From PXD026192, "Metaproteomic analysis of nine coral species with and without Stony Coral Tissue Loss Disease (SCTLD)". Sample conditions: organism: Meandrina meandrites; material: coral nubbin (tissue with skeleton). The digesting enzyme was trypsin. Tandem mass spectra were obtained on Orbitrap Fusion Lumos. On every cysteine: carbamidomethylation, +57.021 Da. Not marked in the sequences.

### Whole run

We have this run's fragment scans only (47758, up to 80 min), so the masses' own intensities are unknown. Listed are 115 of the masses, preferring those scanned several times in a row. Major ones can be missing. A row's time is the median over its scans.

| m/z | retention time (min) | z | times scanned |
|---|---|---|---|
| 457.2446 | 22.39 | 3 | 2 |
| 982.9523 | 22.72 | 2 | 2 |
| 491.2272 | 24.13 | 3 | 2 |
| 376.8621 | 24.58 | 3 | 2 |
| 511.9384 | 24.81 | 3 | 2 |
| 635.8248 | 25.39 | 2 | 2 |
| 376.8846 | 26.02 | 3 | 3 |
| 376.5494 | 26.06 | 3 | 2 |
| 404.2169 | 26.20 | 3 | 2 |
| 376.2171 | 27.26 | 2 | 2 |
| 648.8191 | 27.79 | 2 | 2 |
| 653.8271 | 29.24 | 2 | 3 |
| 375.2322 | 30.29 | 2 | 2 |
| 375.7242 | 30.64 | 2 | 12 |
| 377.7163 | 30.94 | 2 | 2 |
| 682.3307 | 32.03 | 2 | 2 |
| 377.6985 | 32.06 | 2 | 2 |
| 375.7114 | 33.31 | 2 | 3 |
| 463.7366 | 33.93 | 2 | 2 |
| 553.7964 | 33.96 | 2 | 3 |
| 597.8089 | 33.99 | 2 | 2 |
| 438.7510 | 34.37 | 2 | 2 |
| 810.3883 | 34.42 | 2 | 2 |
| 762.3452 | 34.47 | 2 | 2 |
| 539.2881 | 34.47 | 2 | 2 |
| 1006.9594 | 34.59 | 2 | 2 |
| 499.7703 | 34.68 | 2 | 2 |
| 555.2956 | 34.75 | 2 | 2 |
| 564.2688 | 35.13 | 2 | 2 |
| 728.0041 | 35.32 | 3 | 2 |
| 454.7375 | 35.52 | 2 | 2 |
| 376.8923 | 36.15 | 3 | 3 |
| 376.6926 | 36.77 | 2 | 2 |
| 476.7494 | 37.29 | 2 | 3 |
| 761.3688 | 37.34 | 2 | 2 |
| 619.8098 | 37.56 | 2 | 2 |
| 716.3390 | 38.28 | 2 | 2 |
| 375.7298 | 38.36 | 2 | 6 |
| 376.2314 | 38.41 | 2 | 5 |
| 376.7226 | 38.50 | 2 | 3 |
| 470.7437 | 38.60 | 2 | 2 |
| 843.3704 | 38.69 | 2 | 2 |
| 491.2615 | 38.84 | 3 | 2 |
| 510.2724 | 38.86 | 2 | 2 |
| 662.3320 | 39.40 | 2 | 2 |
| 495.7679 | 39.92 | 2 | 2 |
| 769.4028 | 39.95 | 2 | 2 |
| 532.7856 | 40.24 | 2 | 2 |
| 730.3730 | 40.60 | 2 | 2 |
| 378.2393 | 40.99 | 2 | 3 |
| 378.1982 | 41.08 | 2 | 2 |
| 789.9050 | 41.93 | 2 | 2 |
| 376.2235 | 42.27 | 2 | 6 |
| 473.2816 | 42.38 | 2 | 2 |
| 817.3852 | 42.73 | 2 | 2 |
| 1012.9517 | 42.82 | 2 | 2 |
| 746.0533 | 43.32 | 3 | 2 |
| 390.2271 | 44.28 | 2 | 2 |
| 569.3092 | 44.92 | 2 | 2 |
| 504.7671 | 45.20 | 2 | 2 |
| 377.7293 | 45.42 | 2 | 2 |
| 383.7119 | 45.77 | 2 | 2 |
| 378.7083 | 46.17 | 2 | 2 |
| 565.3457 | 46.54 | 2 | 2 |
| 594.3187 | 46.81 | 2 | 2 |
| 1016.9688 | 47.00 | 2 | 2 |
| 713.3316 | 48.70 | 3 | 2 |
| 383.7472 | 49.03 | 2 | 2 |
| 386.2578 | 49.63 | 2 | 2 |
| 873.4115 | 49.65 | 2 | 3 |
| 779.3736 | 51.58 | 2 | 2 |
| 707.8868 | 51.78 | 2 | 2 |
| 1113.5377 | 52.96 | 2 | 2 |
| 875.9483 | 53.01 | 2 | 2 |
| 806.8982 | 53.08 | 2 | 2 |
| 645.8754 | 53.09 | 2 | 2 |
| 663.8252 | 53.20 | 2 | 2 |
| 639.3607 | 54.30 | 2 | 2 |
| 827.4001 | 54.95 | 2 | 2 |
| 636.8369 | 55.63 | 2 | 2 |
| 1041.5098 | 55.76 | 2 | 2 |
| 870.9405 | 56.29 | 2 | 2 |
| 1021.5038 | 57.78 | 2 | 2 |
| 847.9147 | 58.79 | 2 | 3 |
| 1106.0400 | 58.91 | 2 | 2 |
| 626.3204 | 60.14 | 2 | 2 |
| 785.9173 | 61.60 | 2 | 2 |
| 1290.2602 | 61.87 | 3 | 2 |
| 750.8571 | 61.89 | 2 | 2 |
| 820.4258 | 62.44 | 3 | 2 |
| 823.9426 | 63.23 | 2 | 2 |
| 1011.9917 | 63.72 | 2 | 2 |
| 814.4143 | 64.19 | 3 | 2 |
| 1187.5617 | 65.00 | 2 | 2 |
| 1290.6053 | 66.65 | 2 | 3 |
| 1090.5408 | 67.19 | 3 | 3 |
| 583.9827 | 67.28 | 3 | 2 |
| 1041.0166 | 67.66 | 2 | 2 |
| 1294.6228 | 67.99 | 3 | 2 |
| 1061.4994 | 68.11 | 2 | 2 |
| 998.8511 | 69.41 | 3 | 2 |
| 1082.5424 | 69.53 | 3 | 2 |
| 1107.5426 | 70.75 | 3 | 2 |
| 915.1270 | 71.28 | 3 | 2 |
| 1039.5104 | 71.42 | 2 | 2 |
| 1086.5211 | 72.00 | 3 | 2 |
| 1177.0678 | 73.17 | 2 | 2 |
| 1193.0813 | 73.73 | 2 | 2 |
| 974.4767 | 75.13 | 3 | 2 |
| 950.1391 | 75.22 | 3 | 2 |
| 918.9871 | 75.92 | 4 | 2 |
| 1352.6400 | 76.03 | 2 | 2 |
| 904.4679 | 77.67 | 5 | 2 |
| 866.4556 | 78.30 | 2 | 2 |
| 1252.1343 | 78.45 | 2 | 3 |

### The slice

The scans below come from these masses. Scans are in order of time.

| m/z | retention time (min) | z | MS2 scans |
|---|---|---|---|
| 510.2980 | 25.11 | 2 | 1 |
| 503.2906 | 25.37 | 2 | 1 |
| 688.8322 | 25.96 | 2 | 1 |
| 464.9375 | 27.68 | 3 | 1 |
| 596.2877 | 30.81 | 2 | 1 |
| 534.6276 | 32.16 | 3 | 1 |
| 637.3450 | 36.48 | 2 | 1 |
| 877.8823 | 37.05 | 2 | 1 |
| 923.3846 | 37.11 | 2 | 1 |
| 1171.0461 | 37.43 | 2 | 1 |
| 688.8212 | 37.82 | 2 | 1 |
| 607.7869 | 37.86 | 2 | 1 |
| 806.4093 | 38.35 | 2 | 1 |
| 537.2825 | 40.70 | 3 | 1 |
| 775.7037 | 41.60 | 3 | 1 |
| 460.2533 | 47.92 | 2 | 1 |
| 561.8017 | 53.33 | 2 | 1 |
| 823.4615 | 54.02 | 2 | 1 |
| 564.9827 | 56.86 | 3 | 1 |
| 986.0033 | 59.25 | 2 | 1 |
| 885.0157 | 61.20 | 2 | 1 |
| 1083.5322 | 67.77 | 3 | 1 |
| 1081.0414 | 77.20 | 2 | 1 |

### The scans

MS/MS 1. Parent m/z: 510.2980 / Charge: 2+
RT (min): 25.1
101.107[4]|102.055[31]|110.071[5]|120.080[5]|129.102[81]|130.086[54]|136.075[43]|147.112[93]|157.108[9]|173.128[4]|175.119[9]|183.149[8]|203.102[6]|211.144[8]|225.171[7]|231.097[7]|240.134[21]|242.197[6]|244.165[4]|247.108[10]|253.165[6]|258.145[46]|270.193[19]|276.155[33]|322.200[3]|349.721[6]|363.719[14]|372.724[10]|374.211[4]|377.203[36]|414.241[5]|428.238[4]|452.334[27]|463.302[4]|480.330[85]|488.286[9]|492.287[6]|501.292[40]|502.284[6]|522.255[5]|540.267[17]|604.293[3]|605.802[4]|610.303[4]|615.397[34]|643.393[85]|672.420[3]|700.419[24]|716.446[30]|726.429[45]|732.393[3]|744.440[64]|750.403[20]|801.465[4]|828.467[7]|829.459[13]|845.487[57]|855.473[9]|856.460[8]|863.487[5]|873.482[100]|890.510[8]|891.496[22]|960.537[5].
Peptide: unknown

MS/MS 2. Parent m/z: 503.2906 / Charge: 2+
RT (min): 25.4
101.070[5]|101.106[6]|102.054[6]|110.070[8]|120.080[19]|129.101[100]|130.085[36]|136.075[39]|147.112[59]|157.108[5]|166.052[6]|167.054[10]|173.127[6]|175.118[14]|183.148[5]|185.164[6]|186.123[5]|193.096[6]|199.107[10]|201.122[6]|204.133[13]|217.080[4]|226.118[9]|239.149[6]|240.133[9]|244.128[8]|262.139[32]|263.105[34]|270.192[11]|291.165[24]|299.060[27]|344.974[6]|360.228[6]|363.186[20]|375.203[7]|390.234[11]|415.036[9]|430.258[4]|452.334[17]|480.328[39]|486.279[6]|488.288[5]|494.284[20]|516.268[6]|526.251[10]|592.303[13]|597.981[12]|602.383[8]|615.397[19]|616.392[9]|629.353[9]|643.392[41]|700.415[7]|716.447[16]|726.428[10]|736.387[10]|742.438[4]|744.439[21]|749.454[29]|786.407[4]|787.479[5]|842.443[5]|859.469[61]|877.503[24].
Peptide: RLPIYTDK [99%]
Labelled peaks: 101.11 immonium K; 129.10 y1-H2O; 130.09 y1-NH3; 136.08 immonium Y; 147.11 y1; 217.08 int(TD); 244.13 y2-H2O; 262.14 y2; 270.19 b2; 363.19 y3; 452.33 a4; 480.33 b4; 494.28 p-H2O++; 526.25 y4; 615.40 a5; 643.39 b5; 716.45 a6; 726.43 b6-H2O; 736.39 y6; 744.44 b6; 842.44 b7-NH3; 859.47 b7

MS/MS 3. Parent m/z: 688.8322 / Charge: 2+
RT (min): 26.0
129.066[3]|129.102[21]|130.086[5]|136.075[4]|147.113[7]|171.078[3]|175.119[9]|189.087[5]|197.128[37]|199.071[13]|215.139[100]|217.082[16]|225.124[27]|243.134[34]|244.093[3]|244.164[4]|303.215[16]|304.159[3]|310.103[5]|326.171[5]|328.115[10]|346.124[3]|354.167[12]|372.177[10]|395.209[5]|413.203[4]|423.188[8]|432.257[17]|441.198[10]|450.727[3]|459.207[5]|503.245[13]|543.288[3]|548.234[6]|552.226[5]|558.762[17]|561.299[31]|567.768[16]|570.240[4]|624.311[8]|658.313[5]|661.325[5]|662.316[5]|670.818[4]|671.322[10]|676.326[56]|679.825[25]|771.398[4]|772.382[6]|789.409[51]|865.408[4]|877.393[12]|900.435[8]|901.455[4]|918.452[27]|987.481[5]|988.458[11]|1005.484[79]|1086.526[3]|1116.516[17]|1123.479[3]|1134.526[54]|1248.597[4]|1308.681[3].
Peptide: ELESELDEERK [99%]
Labelled peaks: 129.10 y1-H2O; 130.09 y1-NH3; 147.11 y1; 189.09 int(ES-CO); 199.07 int(ES-H2O); 215.14 a2; 217.08 int(ES); 225.12 b2-H2O; 243.13 b2; 303.22 y2; 328.12 int(ESE-H2O); 346.12 int(ESE); 354.17 b3-H2O; 372.18 b3; 395.21 y6++; 432.26 y3; 441.20 b4-H2O; 450.73 y7-H2O++; 459.21 b4; 503.25 y8++; 543.29 y4-H2O; 558.76 y9-H2O++; 561.30 y4; 567.77 y9++; 570.24 b5-H2O; 624.31 y10++; 658.31 y5-H2O; 676.33 y5; 679.83 p-H2O++; 771.40 y6-H2O; 772.38 y6-NH3; 789.41 y6; 900.44 y7-H2O; 918.45 y7; 987.48 y8-H2O; 988.46 y8-NH3; 1005.48 y8; 1116.52 y9-H2O; 1134.53 y9

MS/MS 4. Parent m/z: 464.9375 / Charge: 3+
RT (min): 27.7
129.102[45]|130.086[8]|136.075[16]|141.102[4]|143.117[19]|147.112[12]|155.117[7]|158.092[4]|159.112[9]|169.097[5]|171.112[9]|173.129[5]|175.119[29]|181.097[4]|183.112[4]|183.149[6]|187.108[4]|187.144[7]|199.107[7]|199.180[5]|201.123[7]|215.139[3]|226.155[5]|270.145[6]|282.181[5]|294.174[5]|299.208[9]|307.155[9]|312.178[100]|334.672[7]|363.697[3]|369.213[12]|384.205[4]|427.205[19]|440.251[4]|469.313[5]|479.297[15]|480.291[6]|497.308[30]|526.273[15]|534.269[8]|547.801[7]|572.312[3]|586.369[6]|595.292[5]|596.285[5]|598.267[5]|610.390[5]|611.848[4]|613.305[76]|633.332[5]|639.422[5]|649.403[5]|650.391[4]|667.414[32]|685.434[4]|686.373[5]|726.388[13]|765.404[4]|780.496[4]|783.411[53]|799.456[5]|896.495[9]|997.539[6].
Peptide: KVAPTIGISVDHR [99%]
Labelled peaks: 141.10 b3-H2O++; 143.12 int(VA-CO); 158.09 y1-NH3; 159.11 int(SV-CO); 169.10 int(AP); 171.11 int(VA); 173.13 int(IS-CO); 175.12 y1; 181.10 int(PT-H2O); 183.11 int(IS-H2O); 187.11 int(SV); 187.14 int(TI-CO); 199.11 int(PT); 201.12 int(IS); 215.14 int(TI); 270.15 int(APT); 282.18 b3-NH3; 299.21 b3; 307.16 y5++; 312.18 y2; 363.70 y6++; 369.21 int(VAPT); 427.21 y3; 469.31 a5; 479.30 b5-H2O; 497.31 b5; 526.27 y4; 547.80 y10++; 595.29 y5-H2O; 610.39 b6; 613.31 y5; 639.42 a7; 649.40 b7-H2O; 650.39 b7-NH3; 667.41 b7; 726.39 y6; 765.40 y7-H2O; 780.50 b8; 783.41 y7; 896.50 y8; 997.54 y9

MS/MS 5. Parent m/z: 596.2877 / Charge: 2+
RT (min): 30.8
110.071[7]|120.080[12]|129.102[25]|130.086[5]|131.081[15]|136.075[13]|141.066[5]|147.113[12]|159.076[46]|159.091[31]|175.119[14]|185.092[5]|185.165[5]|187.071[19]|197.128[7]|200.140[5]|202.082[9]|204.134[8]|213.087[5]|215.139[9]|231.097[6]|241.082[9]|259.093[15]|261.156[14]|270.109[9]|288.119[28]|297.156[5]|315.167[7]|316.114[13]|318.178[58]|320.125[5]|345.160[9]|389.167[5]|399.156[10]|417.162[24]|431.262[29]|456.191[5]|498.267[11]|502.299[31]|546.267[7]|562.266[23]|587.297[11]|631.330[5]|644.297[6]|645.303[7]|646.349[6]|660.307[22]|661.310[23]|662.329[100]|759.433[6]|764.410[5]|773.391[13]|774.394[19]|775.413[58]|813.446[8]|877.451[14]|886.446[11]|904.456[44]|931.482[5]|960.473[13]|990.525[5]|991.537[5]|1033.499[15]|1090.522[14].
Peptide: unassigned

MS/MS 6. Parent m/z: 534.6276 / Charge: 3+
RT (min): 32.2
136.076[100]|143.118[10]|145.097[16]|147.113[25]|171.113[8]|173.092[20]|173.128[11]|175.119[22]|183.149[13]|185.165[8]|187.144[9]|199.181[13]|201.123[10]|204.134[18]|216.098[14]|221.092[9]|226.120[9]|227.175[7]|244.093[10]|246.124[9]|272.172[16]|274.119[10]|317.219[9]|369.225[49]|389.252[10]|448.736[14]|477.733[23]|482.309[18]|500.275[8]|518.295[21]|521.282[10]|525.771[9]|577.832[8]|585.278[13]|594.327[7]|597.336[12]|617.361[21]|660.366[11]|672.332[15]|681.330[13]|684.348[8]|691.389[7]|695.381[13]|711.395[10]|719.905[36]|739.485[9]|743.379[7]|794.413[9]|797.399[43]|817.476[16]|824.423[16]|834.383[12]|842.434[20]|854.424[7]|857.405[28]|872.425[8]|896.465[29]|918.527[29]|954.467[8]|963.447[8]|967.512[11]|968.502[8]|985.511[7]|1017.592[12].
Peptide: YGLNHVTSLVENKK [99%]
Labelled peaks: 136.08 immonium Y; 147.11 y1; 221.09 b2; 389.25 y3; 518.30 y4; 577.83 y10++; 585.28 b5; 617.36 y5; 684.35 b6; 691.39 y12++; 711.40 y13-NH3++; 719.91 y13++; 817.48 y7; 854.42 b8-H2O; 872.43 b8; 918.53 y8; 985.51 b9; 1017.59 y9

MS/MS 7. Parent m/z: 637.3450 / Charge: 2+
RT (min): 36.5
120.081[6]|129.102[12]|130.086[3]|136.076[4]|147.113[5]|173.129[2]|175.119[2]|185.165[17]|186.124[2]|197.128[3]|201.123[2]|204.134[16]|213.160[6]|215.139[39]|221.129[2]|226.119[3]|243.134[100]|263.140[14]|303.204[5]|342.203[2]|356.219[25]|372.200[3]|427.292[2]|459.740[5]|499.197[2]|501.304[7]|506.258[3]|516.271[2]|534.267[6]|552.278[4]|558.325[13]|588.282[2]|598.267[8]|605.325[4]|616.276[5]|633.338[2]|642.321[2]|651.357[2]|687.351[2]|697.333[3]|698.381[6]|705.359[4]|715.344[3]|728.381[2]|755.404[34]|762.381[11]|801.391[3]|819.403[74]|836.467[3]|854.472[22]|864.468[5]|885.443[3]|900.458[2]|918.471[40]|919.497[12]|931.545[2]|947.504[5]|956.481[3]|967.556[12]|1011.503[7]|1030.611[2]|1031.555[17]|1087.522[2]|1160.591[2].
Peptide: LEIVGGM[+15.9949]GPTVGK [99%]
Labelled peaks: 129.10 y1-H2O; 130.09 y1-NH3; 147.11 y1; 173.13 int(TV-CO); 185.17 int(IV-CO); 186.12 y2-H2O; 201.12 int(TV); 204.13 y2; 213.16 int(IV); 215.14 a2; 243.13 b2; 303.20 y3; 342.20 int(EIV); 356.22 b3; 459.74 y10++; 501.30 y5; 558.33 y6; 687.35 y7-H2O; 698.38 y8-CH4SO; 705.36 y7; 755.40 y9-CH4SO; 762.38 y8; 801.39 y9-H2O; 819.40 y9; 854.47 y10-CH4SO; 900.46 y10-H2O; 918.47 y10; 967.56 y11-CH4SO; 1031.56 y11; 1160.59 y12

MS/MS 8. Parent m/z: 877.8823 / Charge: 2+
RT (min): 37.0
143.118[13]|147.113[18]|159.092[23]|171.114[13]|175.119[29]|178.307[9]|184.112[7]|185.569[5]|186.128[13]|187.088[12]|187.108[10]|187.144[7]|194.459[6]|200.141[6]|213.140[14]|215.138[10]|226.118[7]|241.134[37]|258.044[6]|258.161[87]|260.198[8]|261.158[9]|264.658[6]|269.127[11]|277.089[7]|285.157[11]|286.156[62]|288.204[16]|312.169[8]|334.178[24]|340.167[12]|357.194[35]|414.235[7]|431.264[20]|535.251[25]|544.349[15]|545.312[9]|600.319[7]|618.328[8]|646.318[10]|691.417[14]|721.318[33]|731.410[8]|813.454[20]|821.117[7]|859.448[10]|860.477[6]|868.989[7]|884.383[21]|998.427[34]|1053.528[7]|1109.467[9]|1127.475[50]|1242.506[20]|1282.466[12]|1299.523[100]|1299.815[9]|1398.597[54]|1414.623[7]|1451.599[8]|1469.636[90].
Peptide: WVAVGDENYGEGSSRE [99%]
Labelled peaks: 143.12 int(VA-CO); 159.09 immonium W; 171.11 int(VA); 258.16 a2; 286.16 b2; 357.19 b3; 535.25 y5; 721.32 y7; 884.38 y8; 998.43 y9; 1109.47 y10-H2O; 1127.48 y10; 1242.51 y11; 1299.52 y12; 1398.60 y13; 1451.60 b14; 1469.64 y14

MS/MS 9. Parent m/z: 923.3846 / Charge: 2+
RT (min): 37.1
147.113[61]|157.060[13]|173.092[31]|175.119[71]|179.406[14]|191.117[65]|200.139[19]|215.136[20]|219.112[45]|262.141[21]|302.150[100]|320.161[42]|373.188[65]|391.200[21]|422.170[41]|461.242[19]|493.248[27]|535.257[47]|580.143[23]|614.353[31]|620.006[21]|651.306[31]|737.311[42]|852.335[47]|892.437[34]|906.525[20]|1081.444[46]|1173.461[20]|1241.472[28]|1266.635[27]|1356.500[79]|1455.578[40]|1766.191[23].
Peptide: AFTAVDCTQDSDLCDK [99%]
Labelled peaks: 147.11 y1; 173.09 int(TA); 191.12 a2; 219.11 b2; 262.14 y2; 302.15 b3-H2O; 320.16 b3; 373.19 b4-H2O; 391.20 b4; 422.17 y3; 535.26 y4; 737.31 y6; 852.34 y7; 1081.44 y9; 1241.47 y10; 1356.50 y11; 1455.58 y12

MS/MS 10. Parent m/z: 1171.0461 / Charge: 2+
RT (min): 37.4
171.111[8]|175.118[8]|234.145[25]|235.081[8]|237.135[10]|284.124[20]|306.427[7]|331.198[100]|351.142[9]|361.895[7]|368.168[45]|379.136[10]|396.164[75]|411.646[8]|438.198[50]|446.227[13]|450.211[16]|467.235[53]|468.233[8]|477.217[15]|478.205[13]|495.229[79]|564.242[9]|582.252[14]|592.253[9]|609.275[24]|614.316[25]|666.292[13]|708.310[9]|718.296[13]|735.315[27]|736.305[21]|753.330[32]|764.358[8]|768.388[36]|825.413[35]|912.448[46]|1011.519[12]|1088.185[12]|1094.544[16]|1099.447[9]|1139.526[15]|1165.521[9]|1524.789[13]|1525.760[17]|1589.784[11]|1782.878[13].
Peptide: SGNHVNGSPFSVM[+15.9949]VSGPGPADPSK [99%]
Labelled peaks: 234.15 y2; 237.14 int(HV); 284.12 int(PAD); 331.20 y3; 368.17 a4; 379.14 b4-NH3; 396.16 b4; 438.20 int(PGPAD); 446.23 y4; 467.24 a5; 477.22 b5-H2O; 478.21 b5-NH3; 495.23 b5; 592.25 b6-NH3; 609.28 b6; 614.32 y6; 666.29 b7; 735.32 b8-H2O; 736.31 b8-NH3; 753.33 b8; 768.39 y8; 825.41 y9; 912.45 y10; 1011.52 y11; 1094.54 y12-CH4SO; 1782.88 y19-CH4SO

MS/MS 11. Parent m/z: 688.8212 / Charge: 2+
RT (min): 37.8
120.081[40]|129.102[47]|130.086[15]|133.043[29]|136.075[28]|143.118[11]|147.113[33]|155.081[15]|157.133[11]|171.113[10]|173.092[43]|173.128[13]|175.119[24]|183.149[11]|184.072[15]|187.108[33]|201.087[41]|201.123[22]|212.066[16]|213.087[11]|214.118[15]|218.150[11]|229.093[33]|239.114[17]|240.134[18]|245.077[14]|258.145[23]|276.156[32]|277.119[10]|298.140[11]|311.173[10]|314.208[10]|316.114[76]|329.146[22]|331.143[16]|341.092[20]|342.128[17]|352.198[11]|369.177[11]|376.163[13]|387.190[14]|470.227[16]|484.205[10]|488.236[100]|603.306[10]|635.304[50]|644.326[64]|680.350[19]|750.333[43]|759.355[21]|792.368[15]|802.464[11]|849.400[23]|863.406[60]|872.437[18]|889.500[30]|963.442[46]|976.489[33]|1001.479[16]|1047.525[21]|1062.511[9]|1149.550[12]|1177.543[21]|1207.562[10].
Peptide: NNFEIDPEAAEK [99%]
Labelled peaks: 120.08 immonium F; 129.10 y1-H2O; 130.09 y1-NH3; 147.11 y1; 212.07 b2-NH3; 229.09 b2; 258.15 y2-H2O; 276.16 y2; 298.14 int(PEA); 342.13 int(DPE); 369.18 int(PEAA); 376.16 b3; 644.33 y6; 759.36 y7; 872.44 y8; 1001.48 y9

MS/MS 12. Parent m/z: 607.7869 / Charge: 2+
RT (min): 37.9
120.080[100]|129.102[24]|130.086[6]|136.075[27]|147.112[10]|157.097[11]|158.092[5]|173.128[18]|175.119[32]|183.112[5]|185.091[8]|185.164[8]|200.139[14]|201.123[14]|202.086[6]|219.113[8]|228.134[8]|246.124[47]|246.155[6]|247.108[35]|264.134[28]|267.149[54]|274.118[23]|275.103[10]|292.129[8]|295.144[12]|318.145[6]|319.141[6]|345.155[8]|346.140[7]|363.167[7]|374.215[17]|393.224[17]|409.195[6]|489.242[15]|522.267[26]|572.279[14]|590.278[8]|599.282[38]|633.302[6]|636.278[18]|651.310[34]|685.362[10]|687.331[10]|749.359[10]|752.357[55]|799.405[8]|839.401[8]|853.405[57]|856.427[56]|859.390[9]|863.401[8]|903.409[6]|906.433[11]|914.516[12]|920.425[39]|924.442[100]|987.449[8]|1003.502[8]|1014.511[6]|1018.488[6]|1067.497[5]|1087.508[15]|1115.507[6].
Peptide: FFGNLM[+15.9949]DAQR [99%]
Labelled peaks: 120.08 immonium F; 158.09 y1-NH3; 175.12 y1; 267.15 a2; 295.14 b2; 319.14 int(FGN); 374.22 y3; 489.24 y4; 572.28 y5-CH4SO; 636.28 y5; 685.36 y6-CH4SO; 749.36 y6; 799.41 y7-CH4SO; 856.43 y8-CH4SO; 863.40 y7; 920.43 y8; 1003.50 y9-CH4SO; 1067.50 y9

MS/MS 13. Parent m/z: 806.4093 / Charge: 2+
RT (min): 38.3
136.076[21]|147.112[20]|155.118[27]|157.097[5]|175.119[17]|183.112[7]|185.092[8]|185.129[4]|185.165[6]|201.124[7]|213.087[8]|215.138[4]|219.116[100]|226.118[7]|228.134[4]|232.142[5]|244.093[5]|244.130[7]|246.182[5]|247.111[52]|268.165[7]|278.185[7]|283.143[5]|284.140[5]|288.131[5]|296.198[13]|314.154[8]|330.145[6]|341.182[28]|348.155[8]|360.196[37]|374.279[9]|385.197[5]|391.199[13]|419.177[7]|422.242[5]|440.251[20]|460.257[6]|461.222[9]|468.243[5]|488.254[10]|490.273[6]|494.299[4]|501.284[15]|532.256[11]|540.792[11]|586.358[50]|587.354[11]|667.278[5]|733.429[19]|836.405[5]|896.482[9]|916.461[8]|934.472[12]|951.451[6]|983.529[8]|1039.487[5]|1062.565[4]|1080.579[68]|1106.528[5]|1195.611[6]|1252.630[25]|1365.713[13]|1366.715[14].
Peptide: M[+15.9949]VIGDPSYFPDKVK [99%]
Labelled peaks: 136.08 immonium Y; 147.11 y1; 157.10 int(PS-CO); 183.11 b2-CH4SO; 185.09 int(PS); 213.09 int(DP); 219.12 a2; 244.13 int(DK); 246.18 y2; 247.11 b2; 296.20 b3-CH4SO; 330.15 int(PSY-H2O); 341.18 int(PDK); 348.16 int(PSY); 360.20 b3; 374.28 y3; 440.25 int(PDKV); 488.25 int(FPDK); 540.79 y9++; 586.36 y5; 733.43 y6; 896.48 y7; 983.53 y8; 1062.57 y9-H2O; 1080.58 y9; 1195.61 y10; 1252.63 y11; 1365.71 y12; 1366.72 y12 M+1

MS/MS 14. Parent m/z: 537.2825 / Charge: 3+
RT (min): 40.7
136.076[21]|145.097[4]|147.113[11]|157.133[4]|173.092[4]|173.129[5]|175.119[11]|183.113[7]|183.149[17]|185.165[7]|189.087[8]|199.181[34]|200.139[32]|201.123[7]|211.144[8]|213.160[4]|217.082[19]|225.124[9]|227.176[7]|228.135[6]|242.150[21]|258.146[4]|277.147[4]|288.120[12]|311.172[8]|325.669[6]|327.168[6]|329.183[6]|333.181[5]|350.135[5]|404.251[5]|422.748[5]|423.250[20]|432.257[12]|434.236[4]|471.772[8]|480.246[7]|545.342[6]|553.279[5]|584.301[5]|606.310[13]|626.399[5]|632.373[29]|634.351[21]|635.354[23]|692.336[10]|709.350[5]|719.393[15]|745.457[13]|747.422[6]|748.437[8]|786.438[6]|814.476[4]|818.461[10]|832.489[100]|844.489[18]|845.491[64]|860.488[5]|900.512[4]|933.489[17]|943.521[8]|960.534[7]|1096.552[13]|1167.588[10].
Peptide: LISEAYDVLSDKEK [99%]
Labelled peaks: 136.08 immonium Y; 147.11 y1; 199.18 a2; 227.18 b2; 258.15 y2-H2O; 288.12 int(SEA); 350.14 int(AYD); 404.25 y3; 584.30 y10++; 606.31 y5; 692.34 y12++; 719.39 y6; 818.46 y7; 933.49 y8; 1096.55 y9; 1167.59 y10

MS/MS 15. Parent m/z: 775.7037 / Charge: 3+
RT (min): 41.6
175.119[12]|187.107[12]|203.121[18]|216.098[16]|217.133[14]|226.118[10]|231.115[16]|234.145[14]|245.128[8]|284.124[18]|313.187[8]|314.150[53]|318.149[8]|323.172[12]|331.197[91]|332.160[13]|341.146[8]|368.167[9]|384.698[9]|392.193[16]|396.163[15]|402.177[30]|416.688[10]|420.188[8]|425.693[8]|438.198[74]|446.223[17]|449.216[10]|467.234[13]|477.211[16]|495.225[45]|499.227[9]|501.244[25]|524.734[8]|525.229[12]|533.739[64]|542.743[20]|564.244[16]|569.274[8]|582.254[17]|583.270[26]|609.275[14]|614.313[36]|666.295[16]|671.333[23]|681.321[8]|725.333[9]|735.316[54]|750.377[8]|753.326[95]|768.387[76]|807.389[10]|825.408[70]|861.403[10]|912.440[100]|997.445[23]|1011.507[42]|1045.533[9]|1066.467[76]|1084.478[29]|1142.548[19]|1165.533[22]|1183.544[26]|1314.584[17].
Compared with scan 10, this peptide measures about 15.99 Da lighter. Shared peaks include scan 10's y2, y3, y4, y6, y8, y9, y10 and y11.
Peptide: SGNHVNGSPFSVMVSGPGPADPSK [99%]
Labelled peaks: 187.11 int(SV); 203.12 int(VM-CO); 217.13 int(PF-CO); 226.12 int(GPA); 231.12 int(VM); 234.15 y2; 245.13 int(PF); 284.12 int(PAD); 313.19 y3-H2O; 314.15 int(SPF-H2O); 318.15 int(SVM); 323.17 int(PGPA); 331.20 y3; 332.16 int(SPF); 341.15 int(GPAD); 368.17 a4; 384.70 y8++; 396.16 b4; 416.69 b9-H2O++; 425.69 b9++; 438.20 int(PGPAD); 446.22 y4; 467.23 a5; 495.23 b5; 499.23 b10++; 533.74 b11-H2O++; 542.74 b11++; 583.27 b12-H2O++; 609.28 b6; 614.31 y6; 666.30 b7; 671.33 y7; 725.33 a8; 735.32 b8-H2O; 750.38 y8-H2O; 753.33 b8; 768.39 y8; 825.41 y9; 912.44 y10; 997.45 b10; 1011.51 y11; 1066.47 b11-H2O; 1084.48 b11; 1142.55 y12; 1165.53 b12-H2O; 1183.54 b12; 1314.58 b13

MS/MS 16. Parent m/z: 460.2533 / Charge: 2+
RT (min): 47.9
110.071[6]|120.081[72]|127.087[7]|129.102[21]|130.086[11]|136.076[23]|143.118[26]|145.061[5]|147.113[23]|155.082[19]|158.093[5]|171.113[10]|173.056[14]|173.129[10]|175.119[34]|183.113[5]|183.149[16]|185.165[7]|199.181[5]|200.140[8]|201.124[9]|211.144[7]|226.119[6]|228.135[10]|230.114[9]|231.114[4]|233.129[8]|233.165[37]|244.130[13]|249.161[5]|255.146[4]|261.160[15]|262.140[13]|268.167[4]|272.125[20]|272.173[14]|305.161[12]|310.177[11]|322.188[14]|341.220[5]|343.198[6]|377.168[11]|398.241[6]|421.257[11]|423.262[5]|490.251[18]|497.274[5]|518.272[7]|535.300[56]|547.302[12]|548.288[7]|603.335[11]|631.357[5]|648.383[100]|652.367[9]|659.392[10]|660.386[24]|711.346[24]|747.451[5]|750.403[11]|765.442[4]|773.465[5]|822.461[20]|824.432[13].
Peptide: not identified

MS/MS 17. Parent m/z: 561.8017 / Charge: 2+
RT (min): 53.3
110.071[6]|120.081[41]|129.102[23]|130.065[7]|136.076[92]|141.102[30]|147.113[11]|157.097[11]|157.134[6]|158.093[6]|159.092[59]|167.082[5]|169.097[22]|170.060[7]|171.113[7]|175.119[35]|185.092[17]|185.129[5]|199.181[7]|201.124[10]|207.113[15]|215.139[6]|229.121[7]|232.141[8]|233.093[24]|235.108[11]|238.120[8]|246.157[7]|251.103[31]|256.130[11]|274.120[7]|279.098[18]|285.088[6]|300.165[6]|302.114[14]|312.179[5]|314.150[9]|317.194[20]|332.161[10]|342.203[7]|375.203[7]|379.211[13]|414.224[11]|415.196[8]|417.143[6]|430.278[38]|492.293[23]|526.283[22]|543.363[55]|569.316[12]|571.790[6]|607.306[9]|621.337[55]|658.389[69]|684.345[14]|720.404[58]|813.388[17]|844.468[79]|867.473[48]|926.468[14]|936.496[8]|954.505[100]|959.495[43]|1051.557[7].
Peptide: APSFVEIFGR [99%]
Labelled peaks: 120.08 immonium F; 141.10 a2; 158.09 y1-NH3; 169.10 b2; 175.12 y1; 232.14 y2; 238.12 b3-H2O; 256.13 b3; 314.15 int(PSF-H2O); 332.16 int(PSF); 342.20 int(VEI); 379.21 y3; 492.29 y4; 526.28 y9++; 621.34 y5; 720.40 y6; 867.47 y7; 936.50 y8-H2O; 954.51 y8; 1051.56 y9

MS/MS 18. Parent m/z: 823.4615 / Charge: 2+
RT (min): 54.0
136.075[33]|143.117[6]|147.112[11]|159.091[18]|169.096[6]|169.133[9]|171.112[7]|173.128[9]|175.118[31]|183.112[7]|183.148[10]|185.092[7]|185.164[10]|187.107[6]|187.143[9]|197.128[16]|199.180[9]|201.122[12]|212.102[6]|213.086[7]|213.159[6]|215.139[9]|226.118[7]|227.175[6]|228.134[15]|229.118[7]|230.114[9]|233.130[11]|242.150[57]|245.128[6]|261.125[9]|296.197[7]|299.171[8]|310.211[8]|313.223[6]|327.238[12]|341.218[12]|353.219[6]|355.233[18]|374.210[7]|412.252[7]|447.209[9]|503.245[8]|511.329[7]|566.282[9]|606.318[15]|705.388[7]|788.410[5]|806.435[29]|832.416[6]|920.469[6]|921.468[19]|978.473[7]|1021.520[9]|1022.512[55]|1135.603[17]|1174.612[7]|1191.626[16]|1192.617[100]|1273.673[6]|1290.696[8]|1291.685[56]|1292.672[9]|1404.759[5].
Peptide: GALIVGITN[+0.9840]TVGSSISR [99%]
Labelled peaks: 143.12 int(GI-CO); 171.11 int(GI); 173.13 int(TV-CO); 175.12 y1; 183.11 int(TV-H2O); 185.16 int(IV-CO); 187.14 int(IT-CO); 197.13 int(IT-H2O); 199.18 int(LI-CO); 201.12 int(TV); 213.16 int(IV); 215.14 int(IT); 227.18 int(LI); 242.15 b3; 245.13 y2-NH3; 327.24 a4; 355.23 b4; 503.25 y10-NH3++; 511.33 b6; 606.32 y6; 705.39 y7; 806.44 y8; 921.47 y9; 1022.51 y10; 1135.60 y11; 1174.61 y12-H2O; 1192.62 y12; 1273.67 y13-H2O; 1291.69 y13; 1404.76 y14

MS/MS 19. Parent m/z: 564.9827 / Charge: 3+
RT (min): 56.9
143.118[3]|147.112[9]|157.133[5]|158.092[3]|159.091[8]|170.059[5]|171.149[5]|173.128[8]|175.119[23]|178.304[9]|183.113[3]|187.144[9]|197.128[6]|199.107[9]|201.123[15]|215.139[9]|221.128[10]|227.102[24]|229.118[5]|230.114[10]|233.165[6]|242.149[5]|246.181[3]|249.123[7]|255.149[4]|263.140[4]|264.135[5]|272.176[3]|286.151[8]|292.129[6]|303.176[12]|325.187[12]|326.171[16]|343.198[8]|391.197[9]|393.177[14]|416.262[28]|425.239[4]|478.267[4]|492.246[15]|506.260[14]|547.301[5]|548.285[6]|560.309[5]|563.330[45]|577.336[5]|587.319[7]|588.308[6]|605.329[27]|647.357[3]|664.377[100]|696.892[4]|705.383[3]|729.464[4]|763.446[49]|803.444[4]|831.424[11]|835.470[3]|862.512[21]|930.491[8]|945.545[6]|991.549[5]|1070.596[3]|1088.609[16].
Peptide: ITQYVPEVVTFIQR [99%]
Labelled peaks: 158.09 y1-NH3; 173.13 int(VT-CO); 175.12 y1; 183.11 int(VT-H2O); 187.14 a2; 197.13 b2-H2O; 199.11 int(PE-CO); 201.12 int(VT); 215.14 b2; 221.13 int(TF-CO); 227.10 int(PE); 229.12 int(EV); 230.11 int(TQ); 242.15 int(IQ); 249.12 int(TF); 263.14 int(YV); 264.14 int(QY-CO); 286.15 y2-NH3; 292.13 int(QY); 303.18 y2; 325.19 b3-H2O; 326.17 b3-NH3; 343.20 b3; 391.20 int(QYV); 393.18 int(TQY); 416.26 y3; 425.24 int(VPEV); 478.27 a4; 492.25 int(TQYV); 506.26 b4; 563.33 y4; 577.34 a5; 587.32 b5-H2O; 588.31 b5-NH3; 605.33 b5; 647.36 y5-NH3; 664.38 y5; 763.45 y6; 831.42 b7; 862.51 y7; 930.49 b8; 991.55 y8; 1070.60 y9-H2O; 1088.61 y9

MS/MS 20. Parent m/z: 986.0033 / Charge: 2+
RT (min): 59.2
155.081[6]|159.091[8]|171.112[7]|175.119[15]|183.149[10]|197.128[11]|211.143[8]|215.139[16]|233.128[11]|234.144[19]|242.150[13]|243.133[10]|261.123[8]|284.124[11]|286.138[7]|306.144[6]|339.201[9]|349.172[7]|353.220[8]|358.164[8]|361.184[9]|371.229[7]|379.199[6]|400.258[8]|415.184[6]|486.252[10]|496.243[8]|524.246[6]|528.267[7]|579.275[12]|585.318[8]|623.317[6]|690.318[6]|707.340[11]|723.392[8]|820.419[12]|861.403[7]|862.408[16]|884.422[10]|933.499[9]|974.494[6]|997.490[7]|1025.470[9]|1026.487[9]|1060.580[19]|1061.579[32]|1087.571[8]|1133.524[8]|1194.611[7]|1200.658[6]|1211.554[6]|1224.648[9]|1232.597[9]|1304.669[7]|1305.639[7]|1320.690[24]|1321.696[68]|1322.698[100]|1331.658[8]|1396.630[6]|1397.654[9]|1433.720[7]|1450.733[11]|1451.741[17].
Peptide: KLEDVQNFILQM[+15.9949]FDSK [90%]
Labelled peaks: 234.14 y2; 349.17 y3; 353.22 b3-H2O; 371.23 b3; 486.25 b4; 496.24 y4; 579.28 y5-CH4SO; 585.32 b5; 820.42 y7-CH4SO; 884.42 y7; 933.50 y8-CH4SO; 974.49 b8; 997.49 y8; 1087.57 b9; 1194.61 y10-CH4SO; 1200.66 b10

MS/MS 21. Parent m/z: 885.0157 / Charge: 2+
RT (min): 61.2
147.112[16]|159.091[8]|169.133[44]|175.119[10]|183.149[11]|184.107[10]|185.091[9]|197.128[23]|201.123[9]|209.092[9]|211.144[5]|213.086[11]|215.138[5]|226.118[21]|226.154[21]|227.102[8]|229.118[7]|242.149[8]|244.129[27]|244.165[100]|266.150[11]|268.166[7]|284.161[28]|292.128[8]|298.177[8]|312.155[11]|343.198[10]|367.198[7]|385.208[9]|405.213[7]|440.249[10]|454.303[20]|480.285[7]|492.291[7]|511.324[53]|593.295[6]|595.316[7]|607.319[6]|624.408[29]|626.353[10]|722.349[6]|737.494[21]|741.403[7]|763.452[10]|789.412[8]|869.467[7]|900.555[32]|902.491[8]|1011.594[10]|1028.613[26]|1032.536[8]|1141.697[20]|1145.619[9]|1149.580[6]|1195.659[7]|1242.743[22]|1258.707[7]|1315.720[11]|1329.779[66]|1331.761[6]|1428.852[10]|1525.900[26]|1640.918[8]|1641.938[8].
Peptide: KDPVSTLQYLLGPLPK [99%]
Labelled peaks: 147.11 y1; 169.13 int(PV-CO); 183.15 int(PL-CO); 185.09 int(DP-CO); 197.13 int(PV); 211.14 int(PL); 213.09 int(DP); 215.14 int(TL); 226.12 b2-H2O; 226.15 y2-H2O; 227.10 b2-NH3; 242.15 int(LQ); 244.13 b2; 244.17 y2; 266.15 int(PVS-H2O); 268.17 int(LGP); 284.16 int(PVS); 292.13 int(QY); 312.16 int(DPV); 343.20 int(TLQ); 385.21 int(PVST); 405.21 int(LQY); 440.25 b4; 454.30 y4; 511.32 y5; 624.41 y6; 626.35 int(PVSTLQ); 737.49 y7; 763.45 y14++; 869.47 b8; 900.56 y8; 1011.59 y9-NH3; 1028.61 y9; 1032.54 b9; 1141.70 y10; 1145.62 b10; 1242.74 y11; 1258.71 b11; 1315.72 b12; 1329.78 y12; 1428.85 y13; 1525.90 y14; 1640.92 y15

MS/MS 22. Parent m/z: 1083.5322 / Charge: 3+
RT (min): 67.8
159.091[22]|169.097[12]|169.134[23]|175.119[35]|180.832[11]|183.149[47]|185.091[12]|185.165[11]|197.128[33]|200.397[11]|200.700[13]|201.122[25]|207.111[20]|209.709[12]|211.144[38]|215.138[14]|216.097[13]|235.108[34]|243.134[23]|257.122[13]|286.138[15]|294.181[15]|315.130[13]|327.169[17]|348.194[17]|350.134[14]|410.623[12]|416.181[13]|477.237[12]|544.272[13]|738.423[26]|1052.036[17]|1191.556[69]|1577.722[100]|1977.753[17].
Peptide: unassigned

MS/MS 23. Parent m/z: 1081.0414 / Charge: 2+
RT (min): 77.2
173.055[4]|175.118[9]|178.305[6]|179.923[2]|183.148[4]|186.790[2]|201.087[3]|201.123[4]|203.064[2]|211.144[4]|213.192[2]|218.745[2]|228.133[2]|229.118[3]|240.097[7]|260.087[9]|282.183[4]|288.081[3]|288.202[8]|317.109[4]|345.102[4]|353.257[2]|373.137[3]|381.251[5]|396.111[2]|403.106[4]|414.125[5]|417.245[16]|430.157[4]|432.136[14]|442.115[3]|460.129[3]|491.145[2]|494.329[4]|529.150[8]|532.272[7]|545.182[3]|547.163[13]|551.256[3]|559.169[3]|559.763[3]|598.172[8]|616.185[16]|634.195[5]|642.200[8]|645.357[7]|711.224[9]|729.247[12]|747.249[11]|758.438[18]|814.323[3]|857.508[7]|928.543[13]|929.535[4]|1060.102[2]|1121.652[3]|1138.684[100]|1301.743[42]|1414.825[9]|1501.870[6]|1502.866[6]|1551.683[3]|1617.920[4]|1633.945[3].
Peptide: [+42.0106]-ASGDGDDSLYPIAVLIDELR [99%]
Labelled peaks: 173.06 int(GD); 175.12 y1; 183.15 int(PI-CO); 201.09 b2; 201.12 int(SL); 203.06 int(DS); 211.14 int(PI); 229.12 int(ID); 240.10 b3-H2O; 260.09 int(SGD); 282.18 int(PIA); 288.08 int(DGD); 288.20 y2; 317.11 int(SGDG); 345.10 int(GDGD); 373.14 b4; 381.25 int(PIAV); 403.11 int(DGDD); 417.25 y3; 430.16 b5; 532.27 y4; 545.18 b6; 642.20 b7-H2O; 645.36 y5; 747.25 b8; 758.44 y6; 857.51 y7; 928.54 y8; 1121.65 y10-NH3; 1138.68 y10; 1301.74 y11; 1414.83 y12; 1501.87 y13; 1502.87 y13 M+1

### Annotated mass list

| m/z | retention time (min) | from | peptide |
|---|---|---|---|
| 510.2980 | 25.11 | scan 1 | unlabelled |
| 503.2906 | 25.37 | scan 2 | RLPIYTDK |
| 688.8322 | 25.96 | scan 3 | ELESELDEERK |
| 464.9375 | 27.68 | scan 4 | KVAPTIGISVDHR |
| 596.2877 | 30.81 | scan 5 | unlabelled |
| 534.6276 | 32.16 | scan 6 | YGLNHVTSLVENKK |
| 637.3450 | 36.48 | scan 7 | LEIVGGM[+15.9949]GPTVGK |
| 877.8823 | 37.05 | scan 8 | WVAVGDENYGEGSSRE |
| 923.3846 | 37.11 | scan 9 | AFTAVDCTQDSDLCDK |
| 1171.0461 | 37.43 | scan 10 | SGNHVNGSPFSVM[+15.9949]VSGPGPADPSK |
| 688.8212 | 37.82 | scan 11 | NNFEIDPEAAEK |
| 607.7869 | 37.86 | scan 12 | FFGNLM[+15.9949]DAQR |
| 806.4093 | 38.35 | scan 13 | M[+15.9949]VIGDPSYFPDKVK |
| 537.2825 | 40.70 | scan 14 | LISEAYDVLSDKEK |
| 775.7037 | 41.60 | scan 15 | SGNHVNGSPFSVMVSGPGPADPSK |
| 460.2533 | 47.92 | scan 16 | unlabelled |
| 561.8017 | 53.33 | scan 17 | APSFVEIFGR |
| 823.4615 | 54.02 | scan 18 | GALIVGITN[+0.9840]TVGSSISR |
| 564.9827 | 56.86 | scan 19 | ITQYVPEVVTFIQR |
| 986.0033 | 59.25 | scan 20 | KLEDVQNFILQM[+15.9949]FDSK |
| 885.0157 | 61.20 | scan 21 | KDPVSTLQYLLGPLPK |
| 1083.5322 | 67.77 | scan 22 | unlabelled |
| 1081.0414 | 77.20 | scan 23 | [+42.0106]-ASGDGDDSLYPIAVLIDELR |